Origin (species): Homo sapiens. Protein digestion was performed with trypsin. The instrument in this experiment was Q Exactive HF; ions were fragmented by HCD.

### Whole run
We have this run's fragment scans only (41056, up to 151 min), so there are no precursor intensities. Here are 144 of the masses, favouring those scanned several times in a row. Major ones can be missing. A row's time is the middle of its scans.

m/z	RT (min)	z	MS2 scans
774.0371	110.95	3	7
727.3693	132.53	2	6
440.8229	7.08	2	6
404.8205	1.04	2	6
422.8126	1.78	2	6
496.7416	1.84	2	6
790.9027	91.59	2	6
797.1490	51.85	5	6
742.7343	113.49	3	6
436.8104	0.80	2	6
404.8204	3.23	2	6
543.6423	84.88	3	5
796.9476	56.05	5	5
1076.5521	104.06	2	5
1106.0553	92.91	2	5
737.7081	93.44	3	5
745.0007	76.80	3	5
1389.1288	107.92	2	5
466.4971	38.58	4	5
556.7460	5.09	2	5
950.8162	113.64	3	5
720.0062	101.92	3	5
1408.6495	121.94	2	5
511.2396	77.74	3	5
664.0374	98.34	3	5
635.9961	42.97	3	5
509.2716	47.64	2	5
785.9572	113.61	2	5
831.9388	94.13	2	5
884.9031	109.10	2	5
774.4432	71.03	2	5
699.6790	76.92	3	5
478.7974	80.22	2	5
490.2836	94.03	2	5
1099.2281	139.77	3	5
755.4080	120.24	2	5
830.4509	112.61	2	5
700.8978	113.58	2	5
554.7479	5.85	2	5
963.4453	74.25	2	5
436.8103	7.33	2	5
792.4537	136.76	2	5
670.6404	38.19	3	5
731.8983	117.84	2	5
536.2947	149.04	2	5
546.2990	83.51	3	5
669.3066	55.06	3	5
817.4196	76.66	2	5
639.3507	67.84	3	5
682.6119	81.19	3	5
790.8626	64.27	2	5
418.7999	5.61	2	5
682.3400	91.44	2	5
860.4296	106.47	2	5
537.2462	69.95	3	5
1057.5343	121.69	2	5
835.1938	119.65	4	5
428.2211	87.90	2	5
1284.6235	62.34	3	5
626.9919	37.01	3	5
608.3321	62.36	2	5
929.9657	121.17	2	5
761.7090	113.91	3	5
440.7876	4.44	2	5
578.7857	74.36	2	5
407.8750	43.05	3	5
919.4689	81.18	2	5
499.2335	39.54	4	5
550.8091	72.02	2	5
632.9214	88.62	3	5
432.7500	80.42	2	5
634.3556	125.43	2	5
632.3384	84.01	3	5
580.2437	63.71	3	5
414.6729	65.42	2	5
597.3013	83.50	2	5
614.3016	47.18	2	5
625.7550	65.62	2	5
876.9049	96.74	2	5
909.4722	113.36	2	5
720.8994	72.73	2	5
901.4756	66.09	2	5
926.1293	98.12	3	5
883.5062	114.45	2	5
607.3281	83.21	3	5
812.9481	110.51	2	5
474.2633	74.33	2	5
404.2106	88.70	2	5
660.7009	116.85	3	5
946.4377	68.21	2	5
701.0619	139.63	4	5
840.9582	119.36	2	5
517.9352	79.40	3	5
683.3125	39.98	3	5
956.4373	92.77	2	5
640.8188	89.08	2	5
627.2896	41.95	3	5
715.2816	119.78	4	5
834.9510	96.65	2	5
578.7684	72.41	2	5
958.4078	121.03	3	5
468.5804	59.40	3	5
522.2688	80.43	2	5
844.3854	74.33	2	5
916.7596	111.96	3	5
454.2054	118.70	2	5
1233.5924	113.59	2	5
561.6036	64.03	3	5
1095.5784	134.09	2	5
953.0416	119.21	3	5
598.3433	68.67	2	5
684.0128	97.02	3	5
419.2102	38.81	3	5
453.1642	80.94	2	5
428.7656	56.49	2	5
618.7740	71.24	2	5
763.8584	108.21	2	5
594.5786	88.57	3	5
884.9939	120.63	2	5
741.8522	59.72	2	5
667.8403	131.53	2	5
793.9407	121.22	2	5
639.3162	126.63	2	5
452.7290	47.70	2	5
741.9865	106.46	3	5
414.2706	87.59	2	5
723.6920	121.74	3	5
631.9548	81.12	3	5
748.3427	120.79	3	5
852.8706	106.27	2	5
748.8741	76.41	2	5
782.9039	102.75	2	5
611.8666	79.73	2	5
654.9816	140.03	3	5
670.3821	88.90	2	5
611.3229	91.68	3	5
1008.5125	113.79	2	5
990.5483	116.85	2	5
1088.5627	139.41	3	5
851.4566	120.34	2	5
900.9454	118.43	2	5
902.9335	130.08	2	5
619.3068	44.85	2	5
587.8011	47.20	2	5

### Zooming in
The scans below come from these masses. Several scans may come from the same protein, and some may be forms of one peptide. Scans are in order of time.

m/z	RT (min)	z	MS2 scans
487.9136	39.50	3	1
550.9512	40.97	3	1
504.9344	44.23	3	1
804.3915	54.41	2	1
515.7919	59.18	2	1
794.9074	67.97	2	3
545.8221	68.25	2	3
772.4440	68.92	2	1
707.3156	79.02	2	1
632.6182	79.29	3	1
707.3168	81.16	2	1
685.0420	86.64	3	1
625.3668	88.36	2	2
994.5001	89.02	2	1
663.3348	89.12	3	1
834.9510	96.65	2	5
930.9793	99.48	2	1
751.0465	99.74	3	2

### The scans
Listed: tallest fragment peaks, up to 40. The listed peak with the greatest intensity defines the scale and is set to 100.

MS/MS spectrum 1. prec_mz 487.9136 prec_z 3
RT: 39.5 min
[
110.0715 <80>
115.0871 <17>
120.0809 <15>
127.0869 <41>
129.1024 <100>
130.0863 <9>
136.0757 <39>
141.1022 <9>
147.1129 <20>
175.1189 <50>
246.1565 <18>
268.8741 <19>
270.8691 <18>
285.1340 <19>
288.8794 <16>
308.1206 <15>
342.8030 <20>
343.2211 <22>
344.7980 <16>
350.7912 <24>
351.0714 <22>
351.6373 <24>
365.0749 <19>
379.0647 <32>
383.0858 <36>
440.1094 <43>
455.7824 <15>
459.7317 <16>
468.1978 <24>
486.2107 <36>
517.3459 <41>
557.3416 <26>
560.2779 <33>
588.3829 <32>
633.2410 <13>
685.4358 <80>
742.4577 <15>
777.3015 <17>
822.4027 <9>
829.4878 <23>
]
Likeliest peptide: HFNSM[+15.9949]SGPATLRK
Reliability: very high
Ion assignments: 147.1129 y1 +K | 517.3459 y4 +TLR | 588.3829 y5 +A | 685.4358 y6 +P | 343.2211 y6++ | 742.4577 y7 +G | 829.4878 y8 +S | 285.1340 b2 +HF | 486.2107 b4 +NS | 633.2410 b5 +M[+15.9949] | 777.3015 b7 +SG | 129.1024 y1-H2O | 130.0863 y1-NH3 | 468.1978 b4-H2O | 308.1206 b5-H2O++ | 351.6373 b6-H2O++ | 110.0715 immonium H | 120.0809 immonium F

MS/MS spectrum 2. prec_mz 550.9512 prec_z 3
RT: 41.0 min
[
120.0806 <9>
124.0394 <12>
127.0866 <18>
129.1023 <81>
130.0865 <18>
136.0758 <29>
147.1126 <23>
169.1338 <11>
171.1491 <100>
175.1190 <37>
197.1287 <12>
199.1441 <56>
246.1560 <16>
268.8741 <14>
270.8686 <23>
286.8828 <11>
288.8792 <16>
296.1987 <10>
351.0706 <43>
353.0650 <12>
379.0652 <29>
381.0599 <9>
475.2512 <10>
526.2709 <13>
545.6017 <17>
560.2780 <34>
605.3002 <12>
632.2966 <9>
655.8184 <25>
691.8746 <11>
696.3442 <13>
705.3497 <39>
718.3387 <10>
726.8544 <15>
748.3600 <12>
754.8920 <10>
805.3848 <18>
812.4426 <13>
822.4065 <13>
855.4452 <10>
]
Likeliest peptide: no reliable match

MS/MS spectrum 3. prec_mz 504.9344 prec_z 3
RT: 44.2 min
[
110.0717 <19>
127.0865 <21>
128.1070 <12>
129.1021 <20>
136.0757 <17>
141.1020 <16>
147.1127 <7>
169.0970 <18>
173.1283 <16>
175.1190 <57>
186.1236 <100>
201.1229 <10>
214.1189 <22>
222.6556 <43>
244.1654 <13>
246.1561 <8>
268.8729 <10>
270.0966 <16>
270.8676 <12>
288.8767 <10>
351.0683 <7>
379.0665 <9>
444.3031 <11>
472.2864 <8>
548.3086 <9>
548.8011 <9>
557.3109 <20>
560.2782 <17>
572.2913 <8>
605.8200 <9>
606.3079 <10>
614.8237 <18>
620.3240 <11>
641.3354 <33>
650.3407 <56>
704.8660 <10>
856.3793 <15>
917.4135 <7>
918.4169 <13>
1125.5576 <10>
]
Likeliest peptide: NVADATRPEDLRR
Reliability: high
Ion assignments: 175.1190 y1 +R | 444.3031 y3 +LR | 222.6556 y3++ | 557.3109 y9++ | 614.8237 y10++ +D | 650.3407 y11++ +A | 214.1189 b2 +NV | 548.3086 y9-H2O++ | 548.8011 y9-NH3++ | 605.8200 y10-H2O++ | 606.3079 y10-NH3++ | 641.3354 y11-H2O++ | 186.1236 a2

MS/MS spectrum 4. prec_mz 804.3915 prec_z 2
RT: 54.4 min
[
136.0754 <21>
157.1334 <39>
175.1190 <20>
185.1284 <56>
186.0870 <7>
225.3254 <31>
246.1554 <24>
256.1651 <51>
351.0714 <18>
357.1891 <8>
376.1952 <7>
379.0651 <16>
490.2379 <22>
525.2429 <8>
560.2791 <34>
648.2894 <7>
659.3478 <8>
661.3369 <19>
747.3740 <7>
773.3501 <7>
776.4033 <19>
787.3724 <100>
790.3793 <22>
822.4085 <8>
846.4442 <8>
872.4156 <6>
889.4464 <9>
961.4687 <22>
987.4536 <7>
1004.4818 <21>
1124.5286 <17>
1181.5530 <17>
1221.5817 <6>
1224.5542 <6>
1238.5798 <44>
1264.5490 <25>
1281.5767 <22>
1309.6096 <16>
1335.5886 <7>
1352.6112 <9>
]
Likeliest peptide: ALAAGGYDVEK[+43.0058]NNSR
Reliability: high
Ion assignments: 175.1190 y1 +R | 376.1952 y3 +NS | 490.2379 y4 +N | 661.3369 y5 +K[+43.0058] | 790.3793 y6 +E | 889.4464 y7 +V | 1004.4818 y8 +D | 1224.5542 y10 +GY | 1281.5767 y11 +G | 1352.6112 y12 +A | 185.1284 b2 +AL | 256.1651 b3 +A | 773.3501 y6-NH3 | 872.4156 y7-NH3 | 987.4536 y8-NH3 | 1264.5490 y11-NH3 | 1335.5886 y12-NH3 | 157.1334 a2 | 186.0870 int(AGG) | 136.0754 immonium Y

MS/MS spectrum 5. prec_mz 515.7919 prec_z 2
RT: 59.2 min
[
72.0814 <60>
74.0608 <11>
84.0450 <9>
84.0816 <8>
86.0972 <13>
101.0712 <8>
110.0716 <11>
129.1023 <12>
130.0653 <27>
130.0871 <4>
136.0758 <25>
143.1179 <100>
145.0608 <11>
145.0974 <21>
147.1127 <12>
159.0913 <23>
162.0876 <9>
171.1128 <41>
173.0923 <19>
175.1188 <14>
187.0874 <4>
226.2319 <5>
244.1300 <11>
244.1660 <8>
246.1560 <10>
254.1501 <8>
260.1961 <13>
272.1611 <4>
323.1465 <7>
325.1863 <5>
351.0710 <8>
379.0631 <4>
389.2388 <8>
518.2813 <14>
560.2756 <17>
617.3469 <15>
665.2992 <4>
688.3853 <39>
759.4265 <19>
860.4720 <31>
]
Likeliest peptide: GITALQ[+0.9840]ADIK
Reliability: high
Ion assignments: 147.1127 y1 +K | 260.1961 y2 +I | 688.3853 y6 | 759.4265 y7 +A | 860.4720 y8 +T | 171.1128 b2 +GI | 272.1611 b3 +T | 129.1023 y1-H2O | 130.0871 y1-NH3 | 254.1501 b3-H2O | 325.1863 b4-H2O | 143.1179 a2 | 244.1660 a3 | 145.0974 int(TA-CO) | 173.0923 int(TA) | 74.0608 immonium T | 84.0816 immonium K-NH3 | 86.0972 immonium L/I

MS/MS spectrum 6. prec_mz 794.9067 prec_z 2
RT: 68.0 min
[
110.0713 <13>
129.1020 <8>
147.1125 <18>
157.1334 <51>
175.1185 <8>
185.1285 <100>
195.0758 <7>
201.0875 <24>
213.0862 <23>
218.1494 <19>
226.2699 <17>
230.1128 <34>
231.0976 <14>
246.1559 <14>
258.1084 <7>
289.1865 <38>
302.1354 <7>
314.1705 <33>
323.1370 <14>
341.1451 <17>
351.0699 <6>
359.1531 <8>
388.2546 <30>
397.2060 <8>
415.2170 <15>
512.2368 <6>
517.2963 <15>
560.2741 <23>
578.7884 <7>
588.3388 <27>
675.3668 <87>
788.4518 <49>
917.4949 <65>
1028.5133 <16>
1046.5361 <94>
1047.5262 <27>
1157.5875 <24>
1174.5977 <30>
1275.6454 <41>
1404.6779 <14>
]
Likeliest peptide: LAETQEEISAEVAAK
Reliability: very high
Ion assignments: 147.1125 y1 +K | 218.1494 y2 +A | 289.1865 y3 +A | 388.2546 y4 +V | 517.2963 y5 +E | 588.3388 y6 +A | 675.3668 y7 +S | 788.4518 y8 +I | 917.4949 y9 +E | 1046.5361 y10 +E | 1174.5977 y11 +Q | 1275.6454 y12 +T | 1404.6779 y13 +E | 185.1285 b2 +LA | 314.1705 b3 +E | 415.2170 b4 +T | 129.1020 y1-H2O | 1028.5133 y10-H2O | 578.7884 y11-H2O++ | 397.2060 b4-H2O | 157.1334 a2 | 201.0875 int(AE) | 213.0862 int(ET-H2O) | 230.1128 int(TQ) | 231.0976 int(ET) | 258.1084 int(QE) | 302.1354 int(AET) | 341.1451 int(ETQ-H2O) | 359.1531 int(ETQ)

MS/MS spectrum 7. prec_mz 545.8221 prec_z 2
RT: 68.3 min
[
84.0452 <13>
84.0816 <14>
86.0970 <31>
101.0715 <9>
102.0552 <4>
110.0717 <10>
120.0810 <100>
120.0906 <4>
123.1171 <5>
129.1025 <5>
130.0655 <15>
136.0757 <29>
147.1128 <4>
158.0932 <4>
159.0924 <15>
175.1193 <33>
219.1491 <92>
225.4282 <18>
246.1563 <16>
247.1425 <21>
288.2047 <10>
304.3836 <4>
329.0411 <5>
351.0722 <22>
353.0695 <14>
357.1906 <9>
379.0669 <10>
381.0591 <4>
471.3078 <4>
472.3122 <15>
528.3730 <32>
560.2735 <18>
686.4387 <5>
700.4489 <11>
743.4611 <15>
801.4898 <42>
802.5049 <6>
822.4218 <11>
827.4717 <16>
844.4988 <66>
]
Likeliest peptide: FVTGNK[+43.0058]ILR
Reliability: high
Ion assignments: 175.1193 y1 +R | 288.2047 y2 +L | 686.4387 y5 +NK[+43.0058]I | 743.4611 y6 +G | 844.4988 y7 +T | 247.1425 b2 +FV | 158.0932 y1-NH3 | 827.4717 y7-NH3 | 219.1491 a2 | 86.0970 immonium L/I | 120.0810 immonium F

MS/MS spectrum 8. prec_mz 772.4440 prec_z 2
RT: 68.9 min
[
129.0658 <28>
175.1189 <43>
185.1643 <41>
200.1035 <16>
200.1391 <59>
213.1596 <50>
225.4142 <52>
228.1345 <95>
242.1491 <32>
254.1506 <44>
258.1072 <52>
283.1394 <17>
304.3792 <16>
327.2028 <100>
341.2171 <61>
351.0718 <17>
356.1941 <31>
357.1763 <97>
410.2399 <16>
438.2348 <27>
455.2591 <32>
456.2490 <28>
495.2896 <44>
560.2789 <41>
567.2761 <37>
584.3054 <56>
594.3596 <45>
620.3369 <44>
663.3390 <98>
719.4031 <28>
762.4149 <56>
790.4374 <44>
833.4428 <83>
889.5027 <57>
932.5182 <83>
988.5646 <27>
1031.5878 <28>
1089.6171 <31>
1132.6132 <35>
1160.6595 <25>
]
Likeliest peptide: VLQATVVAVGSGSK[+43.0058]GK
Reliability: moderate
Not ruled out: VLQATVVAVGSGSKGK[+43.0058] [very low]
Localization is not certain.
Ion assignments for the first candidate: 663.3390 y7 | 762.4149 y8 +V | 833.4428 y9 +A | 932.5182 y10 +V | 1031.5878 y11 +V | 1132.6132 y12 +T | 213.1596 b2 +VL | 341.2171 b3 +Q | 495.2896 b5-H2O | 594.3596 b6-H2O | 185.1643 a2 | 228.1345 int(AVG) | 327.2028 int(VAVG)

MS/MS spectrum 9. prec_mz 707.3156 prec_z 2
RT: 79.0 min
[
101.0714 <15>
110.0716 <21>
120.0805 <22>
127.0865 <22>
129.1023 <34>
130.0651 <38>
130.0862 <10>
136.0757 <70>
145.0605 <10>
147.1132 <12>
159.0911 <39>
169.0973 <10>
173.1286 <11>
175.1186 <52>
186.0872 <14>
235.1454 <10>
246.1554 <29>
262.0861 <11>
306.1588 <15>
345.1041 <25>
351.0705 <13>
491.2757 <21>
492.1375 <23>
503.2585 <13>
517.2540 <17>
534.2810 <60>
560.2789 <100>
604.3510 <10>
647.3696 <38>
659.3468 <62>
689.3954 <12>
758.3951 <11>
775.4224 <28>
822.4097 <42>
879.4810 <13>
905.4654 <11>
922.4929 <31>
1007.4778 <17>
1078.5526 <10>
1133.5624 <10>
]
Likeliest peptide: DDNM[+15.9949]FQIGK[+43.0058]MR
Reliability: high
Ion assignments: 175.1186 y1 +R | 306.1588 y2 +M | 534.2810 y4 +GK[+43.0058] | 647.3696 y5 +I | 775.4224 y6 +Q | 922.4929 y7 +F | 345.1041 b3 +DDN | 492.1375 b4 +M[+15.9949] | 517.2540 y4-NH3 | 758.3951 y6-NH3 | 905.4654 y7-NH3 | 101.0714 immonium Q | 120.0805 immonium F

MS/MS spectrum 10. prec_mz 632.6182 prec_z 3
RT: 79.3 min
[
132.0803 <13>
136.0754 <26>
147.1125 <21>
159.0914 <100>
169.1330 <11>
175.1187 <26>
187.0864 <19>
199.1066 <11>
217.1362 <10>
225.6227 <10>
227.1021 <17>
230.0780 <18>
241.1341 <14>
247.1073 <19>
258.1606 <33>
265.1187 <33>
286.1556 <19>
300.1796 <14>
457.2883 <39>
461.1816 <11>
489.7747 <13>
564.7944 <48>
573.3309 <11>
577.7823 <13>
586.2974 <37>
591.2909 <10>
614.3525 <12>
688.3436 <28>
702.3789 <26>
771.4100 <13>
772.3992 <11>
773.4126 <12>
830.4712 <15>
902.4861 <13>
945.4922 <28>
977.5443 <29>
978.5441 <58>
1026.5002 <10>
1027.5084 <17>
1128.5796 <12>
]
Likeliest peptide: unknown

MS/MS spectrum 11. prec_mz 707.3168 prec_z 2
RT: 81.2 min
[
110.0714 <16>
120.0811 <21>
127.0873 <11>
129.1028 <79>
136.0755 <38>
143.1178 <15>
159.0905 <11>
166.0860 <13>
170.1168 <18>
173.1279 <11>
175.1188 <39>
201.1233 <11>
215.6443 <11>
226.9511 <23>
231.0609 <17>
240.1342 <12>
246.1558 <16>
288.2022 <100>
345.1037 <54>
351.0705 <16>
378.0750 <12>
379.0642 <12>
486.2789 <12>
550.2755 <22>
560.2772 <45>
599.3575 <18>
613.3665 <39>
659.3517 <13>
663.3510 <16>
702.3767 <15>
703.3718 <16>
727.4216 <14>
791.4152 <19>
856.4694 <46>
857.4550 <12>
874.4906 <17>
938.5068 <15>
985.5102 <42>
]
Likeliest peptide: DDNMFQIGK[+43.0058]M[+15.9949]R
Reliability: high
Ion assignments: 175.1188 y1 +R | 550.2755 y4 +GK[+43.0058]M[+15.9949] | 791.4152 y6 +QI | 231.0609 b2 +DD | 345.1037 b3 +N | 486.2789 y4-CH4SO | 599.3575 y5-CH4SO | 727.4216 y6-CH4SO | 874.4906 y7-CH4SO | 120.0811 immonium F

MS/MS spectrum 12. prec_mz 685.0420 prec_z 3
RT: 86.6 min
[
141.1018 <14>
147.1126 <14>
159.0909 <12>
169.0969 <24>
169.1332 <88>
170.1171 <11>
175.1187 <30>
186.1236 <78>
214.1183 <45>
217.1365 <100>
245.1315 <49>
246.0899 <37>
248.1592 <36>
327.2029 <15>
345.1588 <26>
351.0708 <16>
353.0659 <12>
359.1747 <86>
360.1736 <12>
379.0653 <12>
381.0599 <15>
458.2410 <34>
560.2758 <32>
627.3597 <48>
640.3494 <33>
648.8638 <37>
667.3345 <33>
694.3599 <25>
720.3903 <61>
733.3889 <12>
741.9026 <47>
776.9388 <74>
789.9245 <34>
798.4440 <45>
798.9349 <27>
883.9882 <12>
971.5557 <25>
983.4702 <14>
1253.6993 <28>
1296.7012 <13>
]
Likeliest peptide: IMNVIGEPIDERGPIK[+43.0058]TK
Reliability: very low
Ion assignments: 147.1126 y1 +K | 248.1592 y2 +T | 971.5557 y8 | 648.8638 y11++ +PID | 741.9026 y13++ +GE | 798.4440 y14++ +I | 245.1315 b2 +IM | 359.1747 b3 +N | 458.2410 b4 +V | 640.3494 y11-NH3++ | 733.3889 y13-NH3++ | 789.9245 y14-NH3++ | 217.1365 a2 | 186.1236 int(NV-CO) | 214.1183 int(NV) | 246.0899 int(MN) | 327.2029 int(NVI) | 345.1588 int(MNV)

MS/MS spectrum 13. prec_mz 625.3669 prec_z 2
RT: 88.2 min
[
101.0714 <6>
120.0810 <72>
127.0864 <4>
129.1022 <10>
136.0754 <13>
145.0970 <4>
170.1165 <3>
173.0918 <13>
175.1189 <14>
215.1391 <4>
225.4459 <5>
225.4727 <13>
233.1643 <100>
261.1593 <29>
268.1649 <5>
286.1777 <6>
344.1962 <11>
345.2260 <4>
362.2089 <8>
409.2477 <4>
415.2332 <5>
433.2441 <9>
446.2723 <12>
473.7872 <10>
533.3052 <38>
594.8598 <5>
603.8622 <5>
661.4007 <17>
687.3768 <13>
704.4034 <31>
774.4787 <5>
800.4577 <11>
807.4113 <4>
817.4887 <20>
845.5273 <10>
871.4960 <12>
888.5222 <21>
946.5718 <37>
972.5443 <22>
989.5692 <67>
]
Likeliest peptide: FITALK[+43.0058]STGLR
Reliability: high
Ion assignments: 175.1189 y1 +R | 345.2260 y3 +GL | 446.2723 y4 +T | 533.3052 y5 +S | 704.4034 y6 +K[+43.0058] | 817.4887 y7 +L | 409.2477 y7++ | 888.5222 y8 +A | 989.5692 y9 +T | 261.1593 b2 +FI | 362.2089 b3 +T | 433.2441 b4 +A | 687.3768 y6-NH3 | 800.4577 y7-NH3 | 871.4960 y8-NH3 | 972.5443 y9-NH3 | 344.1962 b3-H2O | 415.2332 b4-H2O | 233.1643 a2 | 145.0970 int(TA-CO) | 173.0918 int(TA) | 215.1391 int(IT) | 268.1649 int(ITA-H2O) | 286.1777 int(ITA) | 120.0810 immonium F

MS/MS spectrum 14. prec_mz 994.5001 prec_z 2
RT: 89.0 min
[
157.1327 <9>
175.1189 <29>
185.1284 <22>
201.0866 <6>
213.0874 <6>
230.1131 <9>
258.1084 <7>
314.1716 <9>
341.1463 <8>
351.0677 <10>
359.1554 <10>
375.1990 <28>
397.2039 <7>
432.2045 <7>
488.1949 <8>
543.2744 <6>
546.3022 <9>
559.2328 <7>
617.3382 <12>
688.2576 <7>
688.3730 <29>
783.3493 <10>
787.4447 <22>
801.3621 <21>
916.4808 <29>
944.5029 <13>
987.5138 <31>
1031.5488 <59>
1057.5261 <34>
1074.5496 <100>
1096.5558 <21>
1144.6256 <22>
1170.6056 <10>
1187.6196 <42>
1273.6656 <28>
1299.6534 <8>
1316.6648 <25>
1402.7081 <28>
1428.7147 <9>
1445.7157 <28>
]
Compared with scan 6, the neutral mass is about 399.19 Da heavier. The peaks in common include scan 6's b2 and b3. Moved by the same mass: that scan's y1 to 546.3022 (y4 here), y2 to 617.3382 (y5 here), y3 to 688.3730 (y6 here), y4 to 787.4447 (y7 here), y5 to 916.4808 (y8 here).
Likeliest peptide: LAETQEEISAEVAAK[+43.0058]AER
Reliability: high
Ion assignments: 175.1189 y1 +R | 375.1990 y3 +AE | 546.3022 y4 +K[+43.0058] | 617.3382 y5 +A | 688.3730 y6 +A | 787.4447 y7 +V | 916.4808 y8 +E | 987.5138 y9 +A | 1074.5496 y10 +S | 1187.6196 y11 +I | 1316.6648 y12 +E | 1445.7157 y13 +E | 185.1284 b2 +LA | 314.1716 b3 +E | 543.2744 b5 +TQ | 801.3621 b7 +EE | 1057.5261 y10-NH3 | 1170.6056 y11-NH3 | 1299.6534 y12-NH3 | 1428.7147 y13-NH3 | 397.2039 b4-H2O | 783.3493 b7-H2O | 157.1327 a2 | 201.0866 int(AE) | 230.1131 int(TQ) | 258.1084 int(QE) | 341.1463 int(ETQ-H2O) | 359.1554 int(ETQ) | 488.1949 int(ETQE)

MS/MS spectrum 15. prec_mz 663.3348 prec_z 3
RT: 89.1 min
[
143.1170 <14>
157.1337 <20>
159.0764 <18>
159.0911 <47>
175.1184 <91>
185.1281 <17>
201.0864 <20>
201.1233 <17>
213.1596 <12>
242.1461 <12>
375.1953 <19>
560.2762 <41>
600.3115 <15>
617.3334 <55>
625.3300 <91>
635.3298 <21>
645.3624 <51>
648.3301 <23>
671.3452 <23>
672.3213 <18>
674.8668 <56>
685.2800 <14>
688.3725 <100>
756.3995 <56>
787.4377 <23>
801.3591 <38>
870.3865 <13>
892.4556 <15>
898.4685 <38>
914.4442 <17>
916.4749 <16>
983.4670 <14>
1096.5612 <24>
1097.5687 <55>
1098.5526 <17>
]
The same neutral mass as scan 14, at another charge and at about the same time. Recurring here: that scan's b2, b7, y1, y3, y5, y6, y7 and y8.
Likeliest peptide: LAETQEEISAEVAAK[+43.0058]AER
Reliability: high
Ion assignments: 175.1184 y1 +R | 375.1953 y3 +AE | 617.3334 y5 +AK[+43.0058] | 688.3725 y6 +A | 787.4377 y7 +V | 916.4749 y8 +E | 185.1281 b2 +LA | 672.3213 b6 | 801.3591 b7 +E | 914.4442 b8 +I | 600.3115 y5-NH3 | 671.3452 y6-NH3 | 898.4685 y8-H2O | 983.4670 b9-H2O | 157.1337 a2 | 159.0764 int(SA) | 201.0864 int(AE) | 201.1233 int(IS)

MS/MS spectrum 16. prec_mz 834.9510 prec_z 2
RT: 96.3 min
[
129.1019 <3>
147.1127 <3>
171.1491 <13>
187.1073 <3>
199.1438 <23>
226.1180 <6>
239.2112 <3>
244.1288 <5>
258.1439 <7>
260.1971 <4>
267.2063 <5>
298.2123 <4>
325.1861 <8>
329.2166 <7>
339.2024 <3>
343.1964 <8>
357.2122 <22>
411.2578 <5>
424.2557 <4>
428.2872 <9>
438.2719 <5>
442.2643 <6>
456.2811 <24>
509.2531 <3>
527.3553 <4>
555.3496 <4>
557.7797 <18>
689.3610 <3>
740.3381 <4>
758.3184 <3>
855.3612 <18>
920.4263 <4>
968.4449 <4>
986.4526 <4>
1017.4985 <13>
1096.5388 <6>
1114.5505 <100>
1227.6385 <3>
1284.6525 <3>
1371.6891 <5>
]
Likeliest peptide: VVVSGLPPSGSWQDLK
Reliability: very high
Ion assignments: 147.1127 y1 +K | 260.1971 y2 +L | 689.3610 y5 +WQD | 1017.4985 y9 | 509.2531 y9++ | 1114.5505 y10 +P | 557.7797 y10++ | 1227.6385 y11 +L | 1284.6525 y12 +G | 1371.6891 y13 +S | 199.1438 b2 +VV | 298.2123 b3 +V | 442.2643 b5 +SG | 555.3496 b6 +L | 129.1019 y1-H2O | 357.2122 y3-H2O | 1096.5388 y10-H2O | 424.2557 b5-H2O | 171.1491 a2 | 527.3553 a6 | 187.1073 int(VS) | 226.1180 int(VSG-H2O) | 244.1288 int(VSG) | 258.1439 int(SGL) | 343.1964 int(VVSG)

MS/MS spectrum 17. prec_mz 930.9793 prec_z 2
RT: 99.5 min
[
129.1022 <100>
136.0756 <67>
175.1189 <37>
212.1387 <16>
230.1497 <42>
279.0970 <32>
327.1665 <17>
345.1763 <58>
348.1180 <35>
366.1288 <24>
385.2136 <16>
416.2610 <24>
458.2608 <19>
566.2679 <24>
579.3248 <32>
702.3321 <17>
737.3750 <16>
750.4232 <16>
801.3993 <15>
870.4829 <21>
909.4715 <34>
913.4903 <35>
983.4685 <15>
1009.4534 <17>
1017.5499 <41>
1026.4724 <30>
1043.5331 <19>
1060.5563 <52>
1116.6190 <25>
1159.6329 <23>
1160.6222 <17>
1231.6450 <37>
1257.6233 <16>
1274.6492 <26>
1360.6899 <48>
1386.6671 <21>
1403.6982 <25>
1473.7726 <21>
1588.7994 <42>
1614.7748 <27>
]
Likeliest peptide: TKDIEDVFYK[+43.0058]YGAIR
Reliability: high
Ion assignments: 175.1189 y1 +R | 416.2610 y4 +GAI | 579.3248 y5 +Y | 750.4232 y6 +K[+43.0058] | 913.4903 y7 +Y | 1060.5563 y8 +F | 1159.6329 y9 +V | 1274.6492 y10 +D | 1403.6982 y11 +E | 230.1497 b2 +TK | 345.1763 b3 +D | 458.2608 b4 +I | 702.3321 b6 +ED | 801.3993 b7 +V | 1043.5331 y8-NH3 | 1257.6233 y10-NH3 | 1386.6671 y11-NH3 | 1614.7748 y13-NH3 | 212.1387 b2-H2O | 327.1665 b3-H2O | 136.0756 immonium Y

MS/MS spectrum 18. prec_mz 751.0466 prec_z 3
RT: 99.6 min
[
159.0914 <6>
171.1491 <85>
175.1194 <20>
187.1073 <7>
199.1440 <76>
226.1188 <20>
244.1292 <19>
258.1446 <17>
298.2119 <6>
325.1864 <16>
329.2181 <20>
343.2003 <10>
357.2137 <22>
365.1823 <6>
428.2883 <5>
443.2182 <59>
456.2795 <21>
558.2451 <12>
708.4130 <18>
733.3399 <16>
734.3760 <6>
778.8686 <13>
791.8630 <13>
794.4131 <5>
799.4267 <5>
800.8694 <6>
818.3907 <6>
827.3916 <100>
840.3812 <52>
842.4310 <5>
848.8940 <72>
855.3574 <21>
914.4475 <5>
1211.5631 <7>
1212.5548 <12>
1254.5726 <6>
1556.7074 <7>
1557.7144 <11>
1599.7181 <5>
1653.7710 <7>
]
Likeliest peptide: unknown

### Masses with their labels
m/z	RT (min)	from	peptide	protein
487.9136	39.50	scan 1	HFNSM[+15.9949]SGPATLRK	ACOT9
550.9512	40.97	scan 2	no label	-
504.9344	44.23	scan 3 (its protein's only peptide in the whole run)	NVADATRPEDLRR	SRSF12 (rests on one peptide)
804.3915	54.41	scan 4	ALAAGGYDVEK[+43.0058]NNSR	H1-5
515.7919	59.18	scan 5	GITALQ[+0.9840]ADIK	PNPT1
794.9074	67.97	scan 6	LAETQEEISAEVAAK	LUC7L2
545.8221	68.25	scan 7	FVTGNK[+43.0058]ILR	RPS13
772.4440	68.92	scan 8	VLQATVVAVGSGSK[+43.0058]GK (site uncertain)	HSPE1
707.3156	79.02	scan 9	DDNM[+15.9949]FQIGK[+43.0058]MR	SUB1
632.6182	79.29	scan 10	no label	-
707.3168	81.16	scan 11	DDNMFQIGK[+43.0058]M[+15.9949]R	SUB1
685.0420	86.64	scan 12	IMNVIGEPIDERGPIK[+43.0058]TK (only a guess)	ATP5F1B, if the peptide is right
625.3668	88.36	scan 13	FITALK[+43.0058]STGLR	GLS
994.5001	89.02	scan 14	LAETQEEISAEVAAK[+43.0058]AER	LUC7L2
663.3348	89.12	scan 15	LAETQEEISAEVAAK[+43.0058]AER	LUC7L2
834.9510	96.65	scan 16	VVVSGLPPSGSWQDLK	SRSF1
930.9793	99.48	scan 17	TKDIEDVFYK[+43.0058]YGAIR	SRSF1
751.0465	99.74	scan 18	no label	-

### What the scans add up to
- Scans 6, 14 and 15: 2 peptides of Putative RNA-binding protein Luc7-like 2 (LUC7L2, Q9Y383). These scans cover residues 108-125 of its 392 residues.
- Scans 16 and 17: 2 peptides of Serine/arginine-rich splicing factor 1 (SRSF1, Q07955). These scans cover residues 29-43 and 123-138 of its 248 residues.